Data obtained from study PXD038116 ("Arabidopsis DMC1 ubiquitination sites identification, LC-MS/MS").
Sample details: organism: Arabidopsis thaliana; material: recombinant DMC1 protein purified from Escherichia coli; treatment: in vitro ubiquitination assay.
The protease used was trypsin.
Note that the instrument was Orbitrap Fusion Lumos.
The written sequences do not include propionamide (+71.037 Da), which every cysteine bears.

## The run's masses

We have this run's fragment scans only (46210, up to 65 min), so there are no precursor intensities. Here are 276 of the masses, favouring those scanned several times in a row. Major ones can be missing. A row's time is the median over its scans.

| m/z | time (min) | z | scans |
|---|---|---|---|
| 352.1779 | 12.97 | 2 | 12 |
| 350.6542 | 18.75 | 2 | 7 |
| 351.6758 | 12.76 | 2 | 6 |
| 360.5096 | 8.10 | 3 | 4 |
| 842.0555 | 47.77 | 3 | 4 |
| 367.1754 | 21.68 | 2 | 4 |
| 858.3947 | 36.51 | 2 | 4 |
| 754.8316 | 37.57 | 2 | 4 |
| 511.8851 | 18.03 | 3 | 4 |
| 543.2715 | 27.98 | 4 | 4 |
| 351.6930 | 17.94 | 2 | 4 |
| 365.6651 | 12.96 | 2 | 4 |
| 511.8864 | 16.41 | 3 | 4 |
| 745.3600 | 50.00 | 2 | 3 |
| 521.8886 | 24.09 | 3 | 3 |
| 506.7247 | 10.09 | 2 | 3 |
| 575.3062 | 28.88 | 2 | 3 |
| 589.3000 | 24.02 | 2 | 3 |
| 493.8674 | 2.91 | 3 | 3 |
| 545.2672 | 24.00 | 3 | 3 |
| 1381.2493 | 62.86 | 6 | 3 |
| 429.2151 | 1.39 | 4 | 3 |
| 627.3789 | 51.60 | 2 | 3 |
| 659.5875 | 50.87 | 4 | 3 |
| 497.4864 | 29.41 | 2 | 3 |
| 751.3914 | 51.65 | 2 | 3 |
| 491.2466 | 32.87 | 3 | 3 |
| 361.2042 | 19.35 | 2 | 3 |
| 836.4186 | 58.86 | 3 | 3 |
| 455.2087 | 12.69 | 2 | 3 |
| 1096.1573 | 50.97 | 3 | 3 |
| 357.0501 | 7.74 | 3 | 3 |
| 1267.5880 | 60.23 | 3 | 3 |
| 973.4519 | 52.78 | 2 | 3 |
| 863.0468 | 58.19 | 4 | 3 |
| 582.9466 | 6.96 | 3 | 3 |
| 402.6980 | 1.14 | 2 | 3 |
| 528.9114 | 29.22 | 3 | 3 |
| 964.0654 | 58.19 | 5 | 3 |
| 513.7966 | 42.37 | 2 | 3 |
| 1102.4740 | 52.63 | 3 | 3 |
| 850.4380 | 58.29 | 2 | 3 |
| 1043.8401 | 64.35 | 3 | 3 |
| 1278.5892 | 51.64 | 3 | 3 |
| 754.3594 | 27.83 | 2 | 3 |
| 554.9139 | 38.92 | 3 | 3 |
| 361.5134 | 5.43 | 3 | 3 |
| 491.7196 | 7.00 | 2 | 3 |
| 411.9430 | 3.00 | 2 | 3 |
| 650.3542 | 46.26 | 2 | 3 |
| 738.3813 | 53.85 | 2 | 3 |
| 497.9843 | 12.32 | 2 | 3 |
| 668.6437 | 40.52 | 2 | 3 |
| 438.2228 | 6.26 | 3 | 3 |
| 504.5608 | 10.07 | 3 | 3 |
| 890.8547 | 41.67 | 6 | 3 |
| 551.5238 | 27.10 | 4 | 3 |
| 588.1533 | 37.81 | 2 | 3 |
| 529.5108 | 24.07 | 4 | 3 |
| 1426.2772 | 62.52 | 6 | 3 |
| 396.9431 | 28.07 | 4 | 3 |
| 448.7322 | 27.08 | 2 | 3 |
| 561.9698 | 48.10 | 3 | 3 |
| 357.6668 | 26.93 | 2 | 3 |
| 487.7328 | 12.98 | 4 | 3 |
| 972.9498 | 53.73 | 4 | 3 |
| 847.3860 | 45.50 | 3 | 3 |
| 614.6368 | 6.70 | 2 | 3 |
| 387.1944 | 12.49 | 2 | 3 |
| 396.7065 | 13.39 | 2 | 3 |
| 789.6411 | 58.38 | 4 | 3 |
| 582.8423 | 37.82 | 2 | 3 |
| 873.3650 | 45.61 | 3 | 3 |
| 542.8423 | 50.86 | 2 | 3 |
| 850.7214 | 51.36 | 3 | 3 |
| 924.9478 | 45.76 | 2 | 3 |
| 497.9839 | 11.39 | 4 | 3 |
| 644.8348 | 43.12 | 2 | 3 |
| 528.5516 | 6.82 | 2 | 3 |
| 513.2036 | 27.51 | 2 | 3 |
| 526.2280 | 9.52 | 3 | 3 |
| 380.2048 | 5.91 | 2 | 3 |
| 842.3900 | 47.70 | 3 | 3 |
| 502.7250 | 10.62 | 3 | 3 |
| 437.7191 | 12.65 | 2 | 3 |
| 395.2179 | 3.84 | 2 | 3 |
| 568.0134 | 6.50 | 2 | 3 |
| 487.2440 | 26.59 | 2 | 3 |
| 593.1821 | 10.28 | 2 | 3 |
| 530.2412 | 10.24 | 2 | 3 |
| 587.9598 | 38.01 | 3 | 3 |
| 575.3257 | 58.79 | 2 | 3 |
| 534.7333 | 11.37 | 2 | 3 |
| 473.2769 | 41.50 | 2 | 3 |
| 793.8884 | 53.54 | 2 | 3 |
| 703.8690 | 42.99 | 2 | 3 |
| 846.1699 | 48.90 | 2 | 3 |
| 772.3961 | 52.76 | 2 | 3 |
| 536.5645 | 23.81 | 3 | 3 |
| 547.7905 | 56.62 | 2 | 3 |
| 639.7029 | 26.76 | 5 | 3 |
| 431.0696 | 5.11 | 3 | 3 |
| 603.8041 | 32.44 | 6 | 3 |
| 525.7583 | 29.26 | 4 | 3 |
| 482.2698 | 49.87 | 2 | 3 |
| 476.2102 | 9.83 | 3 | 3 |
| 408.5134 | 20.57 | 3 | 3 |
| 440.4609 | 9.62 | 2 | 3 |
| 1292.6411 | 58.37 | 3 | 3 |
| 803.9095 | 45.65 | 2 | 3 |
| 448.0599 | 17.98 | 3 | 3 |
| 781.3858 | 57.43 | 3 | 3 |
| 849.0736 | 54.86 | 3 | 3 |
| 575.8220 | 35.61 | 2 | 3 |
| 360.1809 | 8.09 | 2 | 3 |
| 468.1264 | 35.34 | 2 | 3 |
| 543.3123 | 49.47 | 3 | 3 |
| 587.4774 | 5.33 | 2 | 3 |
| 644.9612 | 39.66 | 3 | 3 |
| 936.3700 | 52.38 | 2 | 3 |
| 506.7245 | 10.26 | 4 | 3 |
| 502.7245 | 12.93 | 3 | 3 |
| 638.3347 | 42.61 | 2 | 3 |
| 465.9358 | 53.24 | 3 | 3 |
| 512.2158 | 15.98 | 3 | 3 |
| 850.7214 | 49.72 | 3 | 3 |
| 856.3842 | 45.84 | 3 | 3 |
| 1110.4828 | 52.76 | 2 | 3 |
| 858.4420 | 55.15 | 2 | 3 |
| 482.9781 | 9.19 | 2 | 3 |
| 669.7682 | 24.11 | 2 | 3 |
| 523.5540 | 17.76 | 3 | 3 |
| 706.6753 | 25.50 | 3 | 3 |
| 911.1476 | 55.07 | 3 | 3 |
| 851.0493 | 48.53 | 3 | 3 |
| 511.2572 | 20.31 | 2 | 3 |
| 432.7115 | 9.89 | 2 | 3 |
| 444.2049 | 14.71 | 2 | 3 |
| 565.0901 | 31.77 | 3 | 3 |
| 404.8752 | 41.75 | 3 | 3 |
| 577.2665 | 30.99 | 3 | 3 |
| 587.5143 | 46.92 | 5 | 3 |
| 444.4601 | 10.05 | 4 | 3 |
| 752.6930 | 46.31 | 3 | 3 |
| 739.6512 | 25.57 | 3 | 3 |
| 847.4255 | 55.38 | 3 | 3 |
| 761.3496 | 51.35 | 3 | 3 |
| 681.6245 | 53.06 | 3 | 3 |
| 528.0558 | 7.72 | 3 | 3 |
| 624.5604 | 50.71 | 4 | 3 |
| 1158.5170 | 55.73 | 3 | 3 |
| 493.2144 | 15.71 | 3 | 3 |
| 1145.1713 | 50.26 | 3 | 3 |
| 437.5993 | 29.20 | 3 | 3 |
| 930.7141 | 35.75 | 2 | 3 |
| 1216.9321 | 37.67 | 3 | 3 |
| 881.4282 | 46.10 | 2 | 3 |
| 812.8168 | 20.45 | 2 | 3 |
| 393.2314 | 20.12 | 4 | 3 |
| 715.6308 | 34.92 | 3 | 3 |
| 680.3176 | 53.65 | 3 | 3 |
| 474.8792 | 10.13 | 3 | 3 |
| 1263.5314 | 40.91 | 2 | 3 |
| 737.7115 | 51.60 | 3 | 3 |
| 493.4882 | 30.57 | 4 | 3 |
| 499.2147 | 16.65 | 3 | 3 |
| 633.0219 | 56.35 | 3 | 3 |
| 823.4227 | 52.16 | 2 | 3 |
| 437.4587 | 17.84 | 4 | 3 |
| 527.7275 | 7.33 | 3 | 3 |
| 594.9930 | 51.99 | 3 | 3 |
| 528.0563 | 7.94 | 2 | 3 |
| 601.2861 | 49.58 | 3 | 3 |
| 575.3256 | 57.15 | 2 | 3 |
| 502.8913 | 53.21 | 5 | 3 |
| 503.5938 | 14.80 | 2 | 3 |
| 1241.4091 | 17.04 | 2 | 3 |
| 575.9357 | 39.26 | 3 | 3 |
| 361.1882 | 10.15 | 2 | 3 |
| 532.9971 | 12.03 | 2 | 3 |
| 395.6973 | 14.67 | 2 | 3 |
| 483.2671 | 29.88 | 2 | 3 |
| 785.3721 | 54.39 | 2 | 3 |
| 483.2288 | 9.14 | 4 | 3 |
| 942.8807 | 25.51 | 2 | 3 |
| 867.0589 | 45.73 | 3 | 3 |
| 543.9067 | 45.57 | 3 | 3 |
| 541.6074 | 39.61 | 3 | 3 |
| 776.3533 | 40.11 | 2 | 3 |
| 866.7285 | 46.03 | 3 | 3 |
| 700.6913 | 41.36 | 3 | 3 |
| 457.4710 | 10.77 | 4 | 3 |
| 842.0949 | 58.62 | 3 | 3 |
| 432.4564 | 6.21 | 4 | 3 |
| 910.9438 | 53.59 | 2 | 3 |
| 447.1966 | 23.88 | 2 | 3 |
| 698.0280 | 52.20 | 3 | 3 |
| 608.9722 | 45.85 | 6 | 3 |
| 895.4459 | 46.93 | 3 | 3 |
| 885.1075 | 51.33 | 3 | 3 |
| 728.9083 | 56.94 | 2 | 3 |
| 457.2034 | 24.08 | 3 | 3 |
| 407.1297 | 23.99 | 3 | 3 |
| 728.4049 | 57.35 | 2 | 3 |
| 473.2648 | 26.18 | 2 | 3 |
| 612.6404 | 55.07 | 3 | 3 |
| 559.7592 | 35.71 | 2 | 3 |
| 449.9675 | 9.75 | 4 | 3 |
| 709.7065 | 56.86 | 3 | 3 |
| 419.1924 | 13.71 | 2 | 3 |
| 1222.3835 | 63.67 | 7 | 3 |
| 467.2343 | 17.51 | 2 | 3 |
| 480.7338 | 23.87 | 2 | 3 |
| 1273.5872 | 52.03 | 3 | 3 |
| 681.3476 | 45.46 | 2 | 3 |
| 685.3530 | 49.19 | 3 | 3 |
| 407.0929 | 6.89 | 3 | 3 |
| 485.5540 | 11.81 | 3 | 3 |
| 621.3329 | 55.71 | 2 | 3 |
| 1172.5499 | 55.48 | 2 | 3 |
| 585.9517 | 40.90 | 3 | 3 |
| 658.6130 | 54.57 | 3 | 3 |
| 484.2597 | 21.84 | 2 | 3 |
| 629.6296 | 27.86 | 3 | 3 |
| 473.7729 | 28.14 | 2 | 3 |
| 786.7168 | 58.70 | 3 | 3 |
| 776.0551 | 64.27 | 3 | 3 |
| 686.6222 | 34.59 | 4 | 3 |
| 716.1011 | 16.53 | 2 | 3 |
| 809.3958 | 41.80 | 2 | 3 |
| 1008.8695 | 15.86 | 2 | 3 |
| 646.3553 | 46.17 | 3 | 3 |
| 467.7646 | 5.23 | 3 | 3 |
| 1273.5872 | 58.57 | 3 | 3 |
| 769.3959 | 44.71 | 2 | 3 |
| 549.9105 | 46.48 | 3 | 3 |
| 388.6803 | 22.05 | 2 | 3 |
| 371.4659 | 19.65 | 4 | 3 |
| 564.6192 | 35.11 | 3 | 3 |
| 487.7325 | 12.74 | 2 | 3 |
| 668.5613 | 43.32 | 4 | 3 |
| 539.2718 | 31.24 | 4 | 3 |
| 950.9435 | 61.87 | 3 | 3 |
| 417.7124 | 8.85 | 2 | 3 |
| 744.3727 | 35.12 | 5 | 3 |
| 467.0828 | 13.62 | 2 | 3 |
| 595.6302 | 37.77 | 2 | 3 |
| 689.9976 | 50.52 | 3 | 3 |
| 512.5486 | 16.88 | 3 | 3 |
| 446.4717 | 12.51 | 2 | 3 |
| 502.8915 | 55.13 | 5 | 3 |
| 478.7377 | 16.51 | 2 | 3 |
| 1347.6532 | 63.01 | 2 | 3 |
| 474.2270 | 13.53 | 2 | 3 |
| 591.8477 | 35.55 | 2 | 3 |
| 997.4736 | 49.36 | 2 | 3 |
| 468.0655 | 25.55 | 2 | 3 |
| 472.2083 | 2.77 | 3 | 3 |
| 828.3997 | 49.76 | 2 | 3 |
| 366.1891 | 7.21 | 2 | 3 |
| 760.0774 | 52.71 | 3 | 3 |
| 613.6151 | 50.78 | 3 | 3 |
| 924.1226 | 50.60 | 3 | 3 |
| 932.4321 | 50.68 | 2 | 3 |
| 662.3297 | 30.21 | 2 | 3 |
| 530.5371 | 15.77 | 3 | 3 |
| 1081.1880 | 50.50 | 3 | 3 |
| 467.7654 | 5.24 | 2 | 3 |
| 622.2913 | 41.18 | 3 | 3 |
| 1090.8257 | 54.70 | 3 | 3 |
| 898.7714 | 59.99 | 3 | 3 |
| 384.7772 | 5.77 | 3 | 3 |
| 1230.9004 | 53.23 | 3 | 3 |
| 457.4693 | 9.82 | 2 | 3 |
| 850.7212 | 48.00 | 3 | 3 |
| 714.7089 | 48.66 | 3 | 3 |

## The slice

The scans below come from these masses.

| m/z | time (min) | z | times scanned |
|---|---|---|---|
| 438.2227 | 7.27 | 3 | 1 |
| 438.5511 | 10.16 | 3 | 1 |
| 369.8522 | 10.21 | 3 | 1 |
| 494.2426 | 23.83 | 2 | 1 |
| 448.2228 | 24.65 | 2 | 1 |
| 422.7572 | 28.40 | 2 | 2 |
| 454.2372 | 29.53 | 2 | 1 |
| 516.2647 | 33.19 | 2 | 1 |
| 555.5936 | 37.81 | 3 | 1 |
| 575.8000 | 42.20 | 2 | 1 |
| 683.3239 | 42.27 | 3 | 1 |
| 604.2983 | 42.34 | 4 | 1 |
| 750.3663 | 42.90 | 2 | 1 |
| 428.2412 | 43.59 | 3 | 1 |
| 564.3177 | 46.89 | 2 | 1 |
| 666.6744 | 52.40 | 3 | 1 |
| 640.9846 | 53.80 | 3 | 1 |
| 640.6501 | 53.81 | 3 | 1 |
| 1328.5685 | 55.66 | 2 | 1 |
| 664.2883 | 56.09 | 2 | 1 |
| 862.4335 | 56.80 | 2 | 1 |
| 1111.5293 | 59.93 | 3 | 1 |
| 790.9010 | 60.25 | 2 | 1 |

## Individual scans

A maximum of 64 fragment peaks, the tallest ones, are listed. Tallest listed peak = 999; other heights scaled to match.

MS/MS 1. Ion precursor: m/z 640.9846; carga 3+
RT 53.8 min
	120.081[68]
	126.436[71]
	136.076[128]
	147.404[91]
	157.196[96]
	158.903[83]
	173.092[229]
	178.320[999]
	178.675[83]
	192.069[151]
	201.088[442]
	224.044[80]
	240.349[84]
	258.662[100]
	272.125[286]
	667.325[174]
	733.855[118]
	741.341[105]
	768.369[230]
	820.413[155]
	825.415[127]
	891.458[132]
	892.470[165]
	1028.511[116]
Fragment annotation:
820.413  y7
891.458  y8
1028.511  y9
667.325  y12^2
768.369  y14^2
201.088  b2
272.125  b3
741.341  b15-18^2
173.092  a2
120.081  immonium F
Matches:
1. AEALAMGFTHAACGPFVR via the M+1 peak	fairly confident, 90%

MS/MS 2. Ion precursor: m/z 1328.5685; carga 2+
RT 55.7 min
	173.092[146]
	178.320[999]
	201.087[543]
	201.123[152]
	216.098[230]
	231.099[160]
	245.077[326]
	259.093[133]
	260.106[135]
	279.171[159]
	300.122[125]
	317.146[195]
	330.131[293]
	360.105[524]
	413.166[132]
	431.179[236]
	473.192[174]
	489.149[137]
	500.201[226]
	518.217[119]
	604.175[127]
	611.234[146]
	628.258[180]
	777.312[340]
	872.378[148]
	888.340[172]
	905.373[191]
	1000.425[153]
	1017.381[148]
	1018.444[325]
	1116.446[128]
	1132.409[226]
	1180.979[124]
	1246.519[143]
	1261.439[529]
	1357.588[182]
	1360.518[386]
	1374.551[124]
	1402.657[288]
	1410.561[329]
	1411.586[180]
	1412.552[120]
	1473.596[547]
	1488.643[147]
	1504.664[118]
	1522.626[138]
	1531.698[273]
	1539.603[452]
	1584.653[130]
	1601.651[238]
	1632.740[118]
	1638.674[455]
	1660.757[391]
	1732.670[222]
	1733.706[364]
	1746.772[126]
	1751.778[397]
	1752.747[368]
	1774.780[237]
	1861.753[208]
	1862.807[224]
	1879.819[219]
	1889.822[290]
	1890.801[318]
Fragment annotation:
279.171  y2
1410.561  y11
1539.603  y12
1638.674  y13
1751.778  y14
1879.819  y15
201.087  b2
330.131  b3
431.179  b4
518.217  b5
777.312  b7
905.373  b8
1018.444  b9
1402.657  b12
1531.698  b13
1660.757  b14
1774.780  b15
1889.822  b16
1862.807  y15-17
413.166  b4-18
500.201  b5-18
628.258  b6-18
888.340  b8-17
1000.425  b9-18
1180.979  b20-17^2
173.092  a2
216.098  internal SQ
231.099  internal ET
245.077  internal DE
259.093  internal EE
260.106  internal QM
317.146  internal TSQ
360.105  internal DED
473.192  internal DEDL
489.149  internal DEDE
Matches:
1. AEETSQMQLVEREENDEDEDLF	confident, 99%

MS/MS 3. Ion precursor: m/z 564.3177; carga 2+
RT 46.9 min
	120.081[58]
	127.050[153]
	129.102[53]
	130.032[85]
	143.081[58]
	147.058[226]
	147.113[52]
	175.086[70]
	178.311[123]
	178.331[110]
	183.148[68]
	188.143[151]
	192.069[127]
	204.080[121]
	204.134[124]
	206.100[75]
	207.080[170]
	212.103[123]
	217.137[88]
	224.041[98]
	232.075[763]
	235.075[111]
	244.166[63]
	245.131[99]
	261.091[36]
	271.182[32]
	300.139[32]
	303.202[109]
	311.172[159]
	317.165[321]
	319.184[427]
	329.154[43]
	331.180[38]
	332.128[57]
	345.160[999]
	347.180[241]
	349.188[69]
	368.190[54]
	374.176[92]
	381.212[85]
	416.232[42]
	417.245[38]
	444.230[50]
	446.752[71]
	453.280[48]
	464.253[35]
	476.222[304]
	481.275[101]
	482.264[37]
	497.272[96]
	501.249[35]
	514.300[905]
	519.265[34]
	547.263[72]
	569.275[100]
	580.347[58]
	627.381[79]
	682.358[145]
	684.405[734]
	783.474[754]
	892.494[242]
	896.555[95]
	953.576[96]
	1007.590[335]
Fragment annotation:
147.113  y1
204.134  y2
303.202  y3
417.245  y4
514.300  y5
627.381  y6
684.405  y7
783.474  y8
896.555  y9
953.576  y10
232.075  b2
345.160  b3
444.230  b4
501.249  b5
129.102  y1-18
497.272  y5-17
147.058  a1
204.080  a2
317.165  a3
416.232  a4
212.103  internal PN
311.172  internal PNV
Matches:
1. CGIVGLPNVGK	confident, 99%

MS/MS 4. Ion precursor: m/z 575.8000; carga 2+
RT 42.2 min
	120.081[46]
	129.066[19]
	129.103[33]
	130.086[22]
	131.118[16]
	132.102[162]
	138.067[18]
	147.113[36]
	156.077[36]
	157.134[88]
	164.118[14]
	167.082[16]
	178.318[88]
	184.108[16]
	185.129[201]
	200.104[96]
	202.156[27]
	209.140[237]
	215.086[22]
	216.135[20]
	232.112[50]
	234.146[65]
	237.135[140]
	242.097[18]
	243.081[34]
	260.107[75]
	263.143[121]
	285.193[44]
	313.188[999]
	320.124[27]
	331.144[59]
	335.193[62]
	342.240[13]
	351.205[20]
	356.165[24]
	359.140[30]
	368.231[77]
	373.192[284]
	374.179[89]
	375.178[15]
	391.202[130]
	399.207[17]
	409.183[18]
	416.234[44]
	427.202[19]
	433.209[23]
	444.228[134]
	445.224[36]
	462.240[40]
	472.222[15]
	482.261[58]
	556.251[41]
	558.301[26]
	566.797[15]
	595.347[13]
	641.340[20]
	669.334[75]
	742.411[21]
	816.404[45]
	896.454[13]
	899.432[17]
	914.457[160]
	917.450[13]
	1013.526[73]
Fragment annotation:
147.113  y1
234.146  y2
335.193  y3
482.261  y4
595.347  y5
742.411  y6
914.457  y8
1013.526  y9
237.135  b2
409.183  b4
556.251  b5
669.334  b6
816.404  b7
917.450  b8
129.103  y1-18
130.086  y1-17
216.135  y2-18
896.454  y8-18
899.432  b8-18
209.140  a2
641.340  a6
566.797  p-18^2
320.124  internal GDF
433.209  internal GDFI
120.081  immonium F
Matches:
1. HVGDFIFTSK	confident, 99%

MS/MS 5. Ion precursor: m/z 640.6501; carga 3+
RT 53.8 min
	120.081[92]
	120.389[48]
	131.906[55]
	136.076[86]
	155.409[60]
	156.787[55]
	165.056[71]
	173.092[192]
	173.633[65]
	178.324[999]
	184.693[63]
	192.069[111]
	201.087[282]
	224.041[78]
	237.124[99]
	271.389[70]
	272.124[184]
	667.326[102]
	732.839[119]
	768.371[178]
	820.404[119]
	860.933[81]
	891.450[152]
Fragment annotation:
820.404  y7
891.450  y8
667.326  y12^2
732.839  y13^2
768.371  y14^2
201.087  b2
272.124  b3
173.092  a2
120.081  immonium F
Matches:
1. AEALAMGFTHAACGPFVR	fairly confident, 90%

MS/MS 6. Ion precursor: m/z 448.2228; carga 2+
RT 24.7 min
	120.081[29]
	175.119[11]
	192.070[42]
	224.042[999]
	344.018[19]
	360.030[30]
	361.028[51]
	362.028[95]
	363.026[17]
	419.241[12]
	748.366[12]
Fragment annotation:
748.366  y6
120.081  immonium F
Matches:
1. FCQELGK	tentative, 60%

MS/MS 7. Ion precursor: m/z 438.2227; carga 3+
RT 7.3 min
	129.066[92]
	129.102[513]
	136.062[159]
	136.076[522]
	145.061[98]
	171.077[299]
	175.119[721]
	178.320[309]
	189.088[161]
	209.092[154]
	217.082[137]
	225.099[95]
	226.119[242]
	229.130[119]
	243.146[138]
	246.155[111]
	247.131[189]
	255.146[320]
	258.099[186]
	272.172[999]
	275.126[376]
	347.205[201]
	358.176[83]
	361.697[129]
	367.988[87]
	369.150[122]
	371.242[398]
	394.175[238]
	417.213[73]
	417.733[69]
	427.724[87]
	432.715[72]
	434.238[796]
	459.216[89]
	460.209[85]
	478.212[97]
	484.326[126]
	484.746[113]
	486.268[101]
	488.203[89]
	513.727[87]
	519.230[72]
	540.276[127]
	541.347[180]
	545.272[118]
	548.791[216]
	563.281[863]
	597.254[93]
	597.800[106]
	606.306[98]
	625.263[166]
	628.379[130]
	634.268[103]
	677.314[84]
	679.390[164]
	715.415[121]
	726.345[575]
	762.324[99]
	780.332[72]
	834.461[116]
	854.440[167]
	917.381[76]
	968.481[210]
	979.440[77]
Fragment annotation:
175.119  y1
246.155  y2
347.205  y3
434.238  y4
563.281  y5
726.345  y6
854.440  y7
427.724  y7^2
968.481  y8
484.746  y8^2
548.791  y9^2
606.306  y10^2
217.082  b2
459.216  b4
229.130  y2-17
417.213  y4-17
545.272  y5-18
540.276  y9-17^2
189.088  a2
243.146  internal KN
371.242  internal KNK
486.268  internal DKNK
136.076  immonium Y
Matches:
1. TDKNKYESTAR	confident, 99%

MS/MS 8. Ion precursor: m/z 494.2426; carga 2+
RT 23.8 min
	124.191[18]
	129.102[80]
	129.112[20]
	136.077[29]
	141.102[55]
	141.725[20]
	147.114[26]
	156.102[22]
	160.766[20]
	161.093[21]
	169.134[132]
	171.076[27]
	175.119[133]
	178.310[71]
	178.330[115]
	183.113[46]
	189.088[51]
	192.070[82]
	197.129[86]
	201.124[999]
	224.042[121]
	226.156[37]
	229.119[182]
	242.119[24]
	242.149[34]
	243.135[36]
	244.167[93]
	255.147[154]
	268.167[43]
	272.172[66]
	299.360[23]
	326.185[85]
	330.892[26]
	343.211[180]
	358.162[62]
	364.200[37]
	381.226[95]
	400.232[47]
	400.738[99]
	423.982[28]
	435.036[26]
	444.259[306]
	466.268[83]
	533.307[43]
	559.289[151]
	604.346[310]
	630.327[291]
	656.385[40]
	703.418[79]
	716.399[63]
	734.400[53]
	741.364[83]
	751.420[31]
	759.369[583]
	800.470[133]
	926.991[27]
Fragment annotation:
175.119  y1
343.211  y3
444.259  y4
559.289  y5
630.327  y6
759.369  y7
229.119  b2
358.162  b3
326.185  y3-17
741.364  y7-18
201.124  a2
243.135  internal IE
Matches:
1. DIEADTPAR	confident, 98%

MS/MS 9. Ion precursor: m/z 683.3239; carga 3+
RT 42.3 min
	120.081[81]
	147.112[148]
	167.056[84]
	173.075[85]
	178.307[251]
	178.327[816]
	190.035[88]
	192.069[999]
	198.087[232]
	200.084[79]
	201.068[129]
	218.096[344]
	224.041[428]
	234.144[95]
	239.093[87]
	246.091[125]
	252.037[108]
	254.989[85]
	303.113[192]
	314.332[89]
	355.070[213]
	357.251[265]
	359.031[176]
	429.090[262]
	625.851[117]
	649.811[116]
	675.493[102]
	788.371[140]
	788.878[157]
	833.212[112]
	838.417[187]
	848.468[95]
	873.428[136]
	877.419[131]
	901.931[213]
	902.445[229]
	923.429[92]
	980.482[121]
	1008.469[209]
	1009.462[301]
Fragment annotation:
147.112  y1
234.144  y2
848.468  y8
788.371  y13^2
873.428  y15^2
901.931  y16^2
246.091  b2
303.113  b3
218.096  a2
120.081  immonium F
788.878  y13^2 iso1
Matches:
1. ACGAVDYFCQHGHGLISK	fairly confident, 90%

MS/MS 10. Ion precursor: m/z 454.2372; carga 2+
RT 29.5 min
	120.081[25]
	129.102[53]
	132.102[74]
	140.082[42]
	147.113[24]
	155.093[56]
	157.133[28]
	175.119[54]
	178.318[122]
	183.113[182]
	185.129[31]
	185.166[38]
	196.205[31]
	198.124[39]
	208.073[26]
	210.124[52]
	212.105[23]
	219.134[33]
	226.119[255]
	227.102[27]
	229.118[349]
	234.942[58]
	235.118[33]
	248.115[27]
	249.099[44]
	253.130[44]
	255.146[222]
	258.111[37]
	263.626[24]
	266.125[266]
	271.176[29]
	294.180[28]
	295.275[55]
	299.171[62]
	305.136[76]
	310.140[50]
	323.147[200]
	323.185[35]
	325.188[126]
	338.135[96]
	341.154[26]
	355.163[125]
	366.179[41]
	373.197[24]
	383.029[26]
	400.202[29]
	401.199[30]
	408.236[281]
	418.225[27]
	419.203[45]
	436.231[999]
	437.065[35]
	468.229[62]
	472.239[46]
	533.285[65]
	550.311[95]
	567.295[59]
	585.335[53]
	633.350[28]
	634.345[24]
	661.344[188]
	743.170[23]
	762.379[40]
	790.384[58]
Fragment annotation:
472.239  y4
266.125  b2
323.147  b3
436.231  b4
533.285  b5
661.344  b6
790.384  b7
229.118  y2-18
248.115  b2-18
249.099  b2-17
305.136  b3-18
418.225  b4-18
419.203  b4-17
408.236  a4
633.350  a6
198.124  internal PQ-28
226.119  internal PQ
258.111  internal QE
299.171  internal QGL
355.163  internal PQE
Matches:
1. HQGLPQEV	confident, 99%

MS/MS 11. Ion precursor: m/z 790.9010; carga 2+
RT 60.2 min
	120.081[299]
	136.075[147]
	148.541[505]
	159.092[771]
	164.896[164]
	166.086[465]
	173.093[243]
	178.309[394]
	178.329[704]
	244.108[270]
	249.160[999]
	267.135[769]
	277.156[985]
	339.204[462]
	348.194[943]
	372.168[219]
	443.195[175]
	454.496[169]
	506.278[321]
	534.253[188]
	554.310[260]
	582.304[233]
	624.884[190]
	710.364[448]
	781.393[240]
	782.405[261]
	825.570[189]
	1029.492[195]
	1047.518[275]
Fragment annotation:
166.086  y1
267.135  y2
1047.518  y9
277.156  b2
348.194  b3
249.160  a2
173.093  internal AT
244.108  internal GW
339.204  internal PLQ
372.168  internal QGW
582.304  internal PLQGW
710.364  internal PLQGWQ
120.081  immonium F
136.075  immonium Y
159.092  immonium W
Matches:
1. YIAWPLQGWQATF	fairly confident, 85%

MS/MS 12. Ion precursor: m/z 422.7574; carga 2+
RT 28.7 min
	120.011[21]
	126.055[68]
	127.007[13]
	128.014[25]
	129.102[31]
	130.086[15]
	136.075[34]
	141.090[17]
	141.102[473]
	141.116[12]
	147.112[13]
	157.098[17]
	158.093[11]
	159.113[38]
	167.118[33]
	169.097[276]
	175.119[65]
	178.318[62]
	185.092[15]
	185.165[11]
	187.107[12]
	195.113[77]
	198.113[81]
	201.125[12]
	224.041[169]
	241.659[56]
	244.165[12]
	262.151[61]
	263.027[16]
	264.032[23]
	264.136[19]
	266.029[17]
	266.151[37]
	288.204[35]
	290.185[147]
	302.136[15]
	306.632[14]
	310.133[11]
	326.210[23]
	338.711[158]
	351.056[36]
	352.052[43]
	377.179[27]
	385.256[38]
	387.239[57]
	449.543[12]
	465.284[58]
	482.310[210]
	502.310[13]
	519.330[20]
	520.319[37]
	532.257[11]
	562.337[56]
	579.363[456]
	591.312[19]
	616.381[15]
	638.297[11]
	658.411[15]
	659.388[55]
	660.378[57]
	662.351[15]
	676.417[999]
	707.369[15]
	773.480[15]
Fragment annotation:
175.119  y1
482.310  y4
241.659  y4^2
579.363  y5
290.185  y5^2
676.417  y6
338.711  y6^2
387.239  y7^2
169.097  b2
266.151  b3
158.093  y1-17
465.284  y4-17
562.337  y5-17
659.388  y6-17
141.102  a2
167.118  internal PP-28
195.113  internal PP
Matches:
1. APPPIPPR	doubtful, 25%
2. APPIPPPR	doubtful, 10%
3. APPLPPPR	doubtful, 10%

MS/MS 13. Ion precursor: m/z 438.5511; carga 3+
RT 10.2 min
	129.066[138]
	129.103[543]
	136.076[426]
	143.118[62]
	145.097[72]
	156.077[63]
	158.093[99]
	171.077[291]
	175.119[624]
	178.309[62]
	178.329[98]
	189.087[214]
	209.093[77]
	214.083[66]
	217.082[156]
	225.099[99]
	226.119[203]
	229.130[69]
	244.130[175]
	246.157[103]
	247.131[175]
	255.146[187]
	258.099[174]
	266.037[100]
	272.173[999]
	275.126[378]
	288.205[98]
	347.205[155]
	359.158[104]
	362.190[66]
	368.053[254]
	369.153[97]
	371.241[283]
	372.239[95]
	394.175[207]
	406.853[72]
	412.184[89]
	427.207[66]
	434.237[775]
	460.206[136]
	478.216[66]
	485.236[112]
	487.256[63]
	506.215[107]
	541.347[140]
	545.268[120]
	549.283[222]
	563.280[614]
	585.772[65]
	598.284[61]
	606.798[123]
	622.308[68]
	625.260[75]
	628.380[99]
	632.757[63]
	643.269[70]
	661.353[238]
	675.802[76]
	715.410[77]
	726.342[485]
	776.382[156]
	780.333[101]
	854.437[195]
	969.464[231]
Compared with scan 7, this peptide measures about 0.99 Da heavier. The peaks in common include that scan's b2, y1, y2, y3, y4, y5, y6 and y7. Shifted by that mass, divided by the ion's charge: scan 7's b4 to 460.206, y8 to 969.464, y8^2 to 485.236, y9^2 to 549.283, y10^2 to 606.798.
Fragment annotation:
175.119  y1
246.157  y2
347.205  y3
434.237  y4
563.280  y5
726.342  y6
854.437  y7
969.464  y8
485.236  y8^2
549.283  y9^2
606.798  y10^2
217.082  b2
460.206  b4
158.093  y1-17
229.130  y2-17
545.268  y5-18
598.284  y10-17^2
189.087  a2
244.130  internal DK
359.158  internal DKN[+0.9840]
487.256  internal DKN[+0.9840]K
136.076  immonium Y
Matches:
1. TDKN[+0.9840]KYESTAR	confident, 99%

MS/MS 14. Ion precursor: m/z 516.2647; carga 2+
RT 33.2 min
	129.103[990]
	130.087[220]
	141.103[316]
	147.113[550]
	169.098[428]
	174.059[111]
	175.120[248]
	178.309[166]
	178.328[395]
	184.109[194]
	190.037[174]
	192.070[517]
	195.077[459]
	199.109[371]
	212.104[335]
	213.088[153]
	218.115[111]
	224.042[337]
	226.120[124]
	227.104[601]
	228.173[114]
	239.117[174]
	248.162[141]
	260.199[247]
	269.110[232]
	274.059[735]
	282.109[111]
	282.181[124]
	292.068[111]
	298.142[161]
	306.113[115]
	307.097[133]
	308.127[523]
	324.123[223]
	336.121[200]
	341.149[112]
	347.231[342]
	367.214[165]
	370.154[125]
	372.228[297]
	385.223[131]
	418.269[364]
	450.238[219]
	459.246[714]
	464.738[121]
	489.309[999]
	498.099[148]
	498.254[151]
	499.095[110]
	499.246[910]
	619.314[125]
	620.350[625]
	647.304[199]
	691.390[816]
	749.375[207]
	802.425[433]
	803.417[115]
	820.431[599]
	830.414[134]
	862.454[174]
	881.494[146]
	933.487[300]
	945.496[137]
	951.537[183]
Fragment annotation:
147.113  y1
260.199  y2
347.231  y3
418.269  y4
489.309  y5
620.350  y6
691.390  y7
820.431  y8
459.246  y9^2
212.104  b2
341.149  b3
129.103  y1-18
130.087  y1-17
802.425  y8-18
450.238  y9-18^2
195.077  b2-17
324.123  b3-17
184.109  a2
298.142  internal PEA
Matches:
1. NPEAMAASLK	confident, 99%

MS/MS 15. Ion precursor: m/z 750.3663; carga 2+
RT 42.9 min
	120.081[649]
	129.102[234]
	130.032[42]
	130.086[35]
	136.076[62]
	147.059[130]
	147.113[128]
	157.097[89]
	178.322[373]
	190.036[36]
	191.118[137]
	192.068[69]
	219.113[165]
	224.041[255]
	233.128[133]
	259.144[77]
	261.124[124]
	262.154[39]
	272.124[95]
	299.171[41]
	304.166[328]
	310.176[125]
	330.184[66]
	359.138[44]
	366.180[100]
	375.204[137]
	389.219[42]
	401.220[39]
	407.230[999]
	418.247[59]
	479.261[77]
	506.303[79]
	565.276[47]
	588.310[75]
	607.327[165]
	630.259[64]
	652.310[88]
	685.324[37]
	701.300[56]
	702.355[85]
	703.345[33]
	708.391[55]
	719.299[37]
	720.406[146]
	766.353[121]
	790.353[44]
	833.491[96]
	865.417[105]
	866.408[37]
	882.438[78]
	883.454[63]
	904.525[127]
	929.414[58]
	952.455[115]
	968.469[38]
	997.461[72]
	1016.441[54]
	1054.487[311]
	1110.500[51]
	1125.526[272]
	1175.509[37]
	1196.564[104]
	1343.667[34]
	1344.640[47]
Fragment annotation:
147.113  y1
310.176  y2
407.230  y3
506.303  y4
708.391  y6
882.438  y7
997.461  y8
1054.487  y9
1125.526  y10
1196.564  y11
157.097  b2
304.166  b3
375.204  b4
130.086  y1-17
389.219  y3-18
865.417  y7-17
129.102  a2
191.118  internal FA-28
219.113  internal FA
233.128  internal PY-28
261.124  internal PY
120.081  immonium F
136.076  immonium Y
Matches:
1. GVFAAGDCTTVPYK	confident, 99%

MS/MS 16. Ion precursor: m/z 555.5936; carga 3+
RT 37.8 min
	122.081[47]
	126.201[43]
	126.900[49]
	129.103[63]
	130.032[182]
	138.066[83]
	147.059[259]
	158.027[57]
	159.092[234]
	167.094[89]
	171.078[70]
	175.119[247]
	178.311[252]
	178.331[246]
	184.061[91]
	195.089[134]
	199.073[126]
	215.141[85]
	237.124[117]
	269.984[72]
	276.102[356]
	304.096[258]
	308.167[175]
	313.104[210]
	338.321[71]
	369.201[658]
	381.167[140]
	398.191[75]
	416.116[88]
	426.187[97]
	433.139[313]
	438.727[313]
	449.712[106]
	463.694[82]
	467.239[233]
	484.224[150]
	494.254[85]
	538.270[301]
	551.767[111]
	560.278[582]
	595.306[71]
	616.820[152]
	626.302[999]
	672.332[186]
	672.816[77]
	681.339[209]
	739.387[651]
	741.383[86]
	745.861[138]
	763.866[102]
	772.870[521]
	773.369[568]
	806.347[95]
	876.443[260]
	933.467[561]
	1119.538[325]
Fragment annotation:
175.119  y1
369.201  y3
484.224  y4
626.302  y6
739.387  y7
876.443  y8
438.727  y8^2
933.467  y9
467.239  y9^2
1119.538  y10
560.278  y10^2
616.820  y11^2
681.339  y12^2
745.861  y13^2
304.096  b2
433.139  b3
463.694  b7^2
551.767  y10-17^2
672.332  y12-18^2
147.059  a1
276.102  a2
167.094  internal GH-28
195.089  internal GH
381.167  internal WGH
494.254  internal IWGH
159.092  immonium W
Matches:
1. CEEIWGHLAADGHR	confident, 99%

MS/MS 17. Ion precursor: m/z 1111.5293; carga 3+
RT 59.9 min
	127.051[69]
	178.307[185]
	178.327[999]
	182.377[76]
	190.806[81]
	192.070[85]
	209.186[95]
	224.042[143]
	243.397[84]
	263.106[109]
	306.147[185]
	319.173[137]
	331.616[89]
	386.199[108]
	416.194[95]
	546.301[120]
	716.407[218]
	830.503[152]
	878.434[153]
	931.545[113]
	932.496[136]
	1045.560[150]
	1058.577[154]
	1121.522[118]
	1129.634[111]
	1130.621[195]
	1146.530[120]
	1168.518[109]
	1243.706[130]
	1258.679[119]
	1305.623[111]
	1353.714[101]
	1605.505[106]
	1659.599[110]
Fragment annotation: no ion series assigned
Matches: none found

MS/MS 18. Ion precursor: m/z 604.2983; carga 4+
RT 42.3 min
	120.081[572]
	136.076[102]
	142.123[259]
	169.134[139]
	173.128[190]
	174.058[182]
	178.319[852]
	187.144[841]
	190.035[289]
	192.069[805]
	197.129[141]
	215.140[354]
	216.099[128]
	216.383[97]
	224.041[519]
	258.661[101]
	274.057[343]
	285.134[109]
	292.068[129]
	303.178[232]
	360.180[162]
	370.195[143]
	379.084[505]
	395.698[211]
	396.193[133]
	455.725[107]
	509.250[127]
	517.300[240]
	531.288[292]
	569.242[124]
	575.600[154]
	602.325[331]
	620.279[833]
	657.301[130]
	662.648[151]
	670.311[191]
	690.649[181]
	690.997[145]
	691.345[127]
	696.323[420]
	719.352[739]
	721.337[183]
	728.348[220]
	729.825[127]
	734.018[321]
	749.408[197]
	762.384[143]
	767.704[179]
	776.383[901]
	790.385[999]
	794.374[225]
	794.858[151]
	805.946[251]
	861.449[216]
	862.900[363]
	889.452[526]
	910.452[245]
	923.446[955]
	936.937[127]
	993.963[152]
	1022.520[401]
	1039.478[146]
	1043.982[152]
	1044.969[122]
Fragment annotation:
303.178  y2
531.288  y4
602.325  y5
370.195  y6^2
910.452  y8
455.725  y8^2
1039.478  y9
670.311  y11^2
794.374  y13^2
862.900  y14^2
575.600  y14^3
662.648  y16^3
1043.982  y17^2
696.323  y17^3
734.018  y18^3
767.704  y19^3
215.140  b2
197.129  b2-18
187.144  a2
120.081  immonium F
136.076  immonium Y
Matches:
1. LTLTNFHFTHYENGHAVEQR	confident, 99%

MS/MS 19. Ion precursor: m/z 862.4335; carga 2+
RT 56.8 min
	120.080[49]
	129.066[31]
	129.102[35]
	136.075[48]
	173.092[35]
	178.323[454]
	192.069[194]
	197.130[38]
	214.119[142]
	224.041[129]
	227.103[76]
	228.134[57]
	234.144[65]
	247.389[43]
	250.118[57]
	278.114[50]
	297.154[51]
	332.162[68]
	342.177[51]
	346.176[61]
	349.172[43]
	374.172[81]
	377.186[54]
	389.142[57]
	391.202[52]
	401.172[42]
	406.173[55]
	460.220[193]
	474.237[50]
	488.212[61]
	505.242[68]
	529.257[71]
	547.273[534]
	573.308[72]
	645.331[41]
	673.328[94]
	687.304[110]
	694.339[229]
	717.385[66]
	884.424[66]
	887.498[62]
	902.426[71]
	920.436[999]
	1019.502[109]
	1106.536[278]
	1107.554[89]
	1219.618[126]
Fragment annotation:
234.144  y2
349.172  y3
547.273  y5
694.339  y6
920.436  y8
1019.502  y9
1106.536  y10
1219.618  y11
129.066  b2
228.134  b3
342.177  b4
505.242  b5
129.102  y1-18
529.257  y5-18
902.426  y8-18
488.212  b5-17
197.130  internal VP
214.119  internal VN
227.103  internal PE
250.118  internal NY-28
278.114  internal NY
346.176  internal FPT
374.172  internal PEF
120.080  immonium F
136.075  immonium Y
Matches:
1. GAVNYLSVPEFPTDSK	confident, 99%

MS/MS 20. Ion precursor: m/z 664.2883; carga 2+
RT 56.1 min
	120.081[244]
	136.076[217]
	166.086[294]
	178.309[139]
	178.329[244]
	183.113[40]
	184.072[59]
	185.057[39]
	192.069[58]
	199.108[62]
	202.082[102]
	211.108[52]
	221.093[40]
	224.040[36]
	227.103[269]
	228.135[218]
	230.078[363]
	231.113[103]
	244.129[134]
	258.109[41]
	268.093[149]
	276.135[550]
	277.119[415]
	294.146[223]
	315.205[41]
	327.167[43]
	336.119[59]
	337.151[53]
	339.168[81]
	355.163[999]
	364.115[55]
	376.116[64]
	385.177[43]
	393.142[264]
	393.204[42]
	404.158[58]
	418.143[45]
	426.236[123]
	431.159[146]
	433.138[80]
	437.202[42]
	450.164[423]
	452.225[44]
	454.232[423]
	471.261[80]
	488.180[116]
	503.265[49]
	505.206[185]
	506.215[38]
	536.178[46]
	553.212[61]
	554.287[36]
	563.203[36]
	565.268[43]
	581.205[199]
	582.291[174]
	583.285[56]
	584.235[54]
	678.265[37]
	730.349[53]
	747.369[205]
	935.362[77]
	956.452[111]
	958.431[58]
Fragment annotation:
166.086  y1
294.146  y2
747.369  y6
230.078  b2
393.142  b3
450.164  b4
581.205  b5
935.362  b8
276.135  y2-18
277.119  y2-17
503.265  y4-18
730.349  y6-17
376.116  b3-17
433.138  b4-17
202.082  a2
553.212  a5
336.119  internal DYG
337.151  internal PEQ-18
355.163  internal PEQ
454.232  internal PEQV
582.291  internal PEQVQ
120.081  immonium F
136.076  immonium Y
Matches:
1. NDYGMPEQVQF	confident, 99%

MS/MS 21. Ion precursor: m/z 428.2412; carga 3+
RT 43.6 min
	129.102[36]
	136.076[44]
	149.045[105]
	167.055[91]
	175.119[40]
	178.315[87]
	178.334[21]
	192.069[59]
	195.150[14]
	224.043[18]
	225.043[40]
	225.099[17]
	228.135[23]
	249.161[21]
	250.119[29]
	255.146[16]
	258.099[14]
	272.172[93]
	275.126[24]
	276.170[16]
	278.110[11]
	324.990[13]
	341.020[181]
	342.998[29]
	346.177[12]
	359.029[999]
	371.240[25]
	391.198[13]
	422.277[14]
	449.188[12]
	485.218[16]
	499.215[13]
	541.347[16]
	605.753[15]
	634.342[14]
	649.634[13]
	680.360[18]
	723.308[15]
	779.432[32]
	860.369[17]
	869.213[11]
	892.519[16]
Fragment annotation:
680.360  y6
779.432  y7
892.519  y8
276.170  b2
391.198  b3
129.102  y1-18
Matches:
1. KFDLVISFGEK	tentative, 50%

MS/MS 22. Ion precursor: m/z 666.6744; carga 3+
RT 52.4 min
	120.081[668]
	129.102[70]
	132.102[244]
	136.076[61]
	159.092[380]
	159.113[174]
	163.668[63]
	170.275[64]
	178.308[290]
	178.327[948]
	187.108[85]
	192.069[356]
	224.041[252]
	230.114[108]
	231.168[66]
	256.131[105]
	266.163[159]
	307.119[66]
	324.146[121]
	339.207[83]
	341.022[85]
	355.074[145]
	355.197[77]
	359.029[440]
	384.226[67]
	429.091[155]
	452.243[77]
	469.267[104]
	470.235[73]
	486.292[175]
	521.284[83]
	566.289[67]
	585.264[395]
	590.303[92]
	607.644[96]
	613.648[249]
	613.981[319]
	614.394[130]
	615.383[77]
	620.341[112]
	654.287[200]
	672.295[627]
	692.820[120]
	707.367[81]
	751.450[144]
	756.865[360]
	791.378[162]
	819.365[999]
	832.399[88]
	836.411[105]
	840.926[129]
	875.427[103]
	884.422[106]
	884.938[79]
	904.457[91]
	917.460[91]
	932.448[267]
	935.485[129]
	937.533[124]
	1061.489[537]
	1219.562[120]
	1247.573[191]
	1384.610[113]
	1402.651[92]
Fragment annotation:
132.102  y1
231.168  y2
486.292  y5
614.394  y6
751.450  y7
937.533  y8
469.267  y8^2
470.235  b4
585.264  b5
672.295  b6
819.365  b7
932.448  b8
1061.489  b9
1247.573  b10
1384.610  b11
692.820  b11^2
756.865  b12^2
884.422  b15^2
654.287  b6-18
832.399  b14-17^2
875.427  b15-18^2
904.457  a8
159.113  internal SV-28
187.108  internal SV
256.131  internal PAS
266.163  internal HK
324.146  internal WH
355.197  internal PASV
384.226  internal KPAS
452.243  internal WHK
120.081  immonium F
159.092  immonium W
Matches:
1. RTPDDSFLEWHKPASVL	confident, 99%

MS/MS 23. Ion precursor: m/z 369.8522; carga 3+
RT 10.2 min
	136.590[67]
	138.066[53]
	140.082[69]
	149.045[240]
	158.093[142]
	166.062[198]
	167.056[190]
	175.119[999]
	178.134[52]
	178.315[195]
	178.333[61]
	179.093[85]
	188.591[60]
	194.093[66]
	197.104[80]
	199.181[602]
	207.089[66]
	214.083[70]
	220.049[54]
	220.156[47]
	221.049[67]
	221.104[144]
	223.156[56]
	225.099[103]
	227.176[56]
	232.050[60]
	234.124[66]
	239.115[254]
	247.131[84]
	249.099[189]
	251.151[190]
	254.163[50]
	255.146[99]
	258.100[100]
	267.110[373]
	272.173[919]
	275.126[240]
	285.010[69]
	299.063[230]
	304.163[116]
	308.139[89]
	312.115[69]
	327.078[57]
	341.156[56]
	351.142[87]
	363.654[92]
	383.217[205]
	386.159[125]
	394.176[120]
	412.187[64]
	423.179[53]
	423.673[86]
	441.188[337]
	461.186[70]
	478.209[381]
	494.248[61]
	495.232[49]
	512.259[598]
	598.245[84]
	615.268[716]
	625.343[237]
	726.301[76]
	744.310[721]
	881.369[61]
Fragment annotation:
175.119  y1
304.163  y2
478.209  y3
615.268  y4
308.139  y4^2
744.310  y5
881.369  y6
441.188  y6^2
227.176  b2
158.093  y1-17
461.186  y3-17
598.245  y4-17
726.301  y5-18
363.654  y5-18^2
199.181  a2
223.156  internal IH-28
239.115  internal HE-28
249.099  internal HE-18
251.151  internal IH
267.110  internal HE
312.115  internal HC
Matches:
1. LIHEHCER	confident, 99%

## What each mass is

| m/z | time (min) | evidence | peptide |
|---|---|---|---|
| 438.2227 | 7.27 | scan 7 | TDKNKYESTAR |
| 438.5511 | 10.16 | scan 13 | TDKN[+0.9840]KYESTAR |
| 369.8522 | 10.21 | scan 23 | LIHEHCER |
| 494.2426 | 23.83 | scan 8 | DIEADTPAR |
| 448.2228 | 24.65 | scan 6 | FCQELGK (uncertain) |
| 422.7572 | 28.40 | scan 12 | APPPIPPR (only a guess) |
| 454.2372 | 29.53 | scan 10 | HQGLPQEV |
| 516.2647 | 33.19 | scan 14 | NPEAMAASLK |
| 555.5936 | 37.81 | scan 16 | CEEIWGHLAADGHR |
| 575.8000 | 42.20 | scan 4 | HVGDFIFTSK |
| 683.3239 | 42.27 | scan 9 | ACGAVDYFCQHGHGLISK |
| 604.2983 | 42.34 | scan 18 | LTLTNFHFTHYENGHAVEQR |
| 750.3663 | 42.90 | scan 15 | GVFAAGDCTTVPYK |
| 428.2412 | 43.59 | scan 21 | KFDLVISFGEK (uncertain) |
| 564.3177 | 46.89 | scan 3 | CGIVGLPNVGK |
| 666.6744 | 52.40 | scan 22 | RTPDDSFLEWHKPASVL |
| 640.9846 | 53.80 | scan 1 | AEALAMGFTHAACGPFVR via the M+1 peak |
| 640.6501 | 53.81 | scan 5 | AEALAMGFTHAACGPFVR |
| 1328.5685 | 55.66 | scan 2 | AEETSQMQLVEREENDEDEDLF |
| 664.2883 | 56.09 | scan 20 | NDYGMPEQVQF |
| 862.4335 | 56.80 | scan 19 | GAVNYLSVPEFPTDSK |
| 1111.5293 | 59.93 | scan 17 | unassigned |
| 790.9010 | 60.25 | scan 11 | YIAWPLQGWQATF |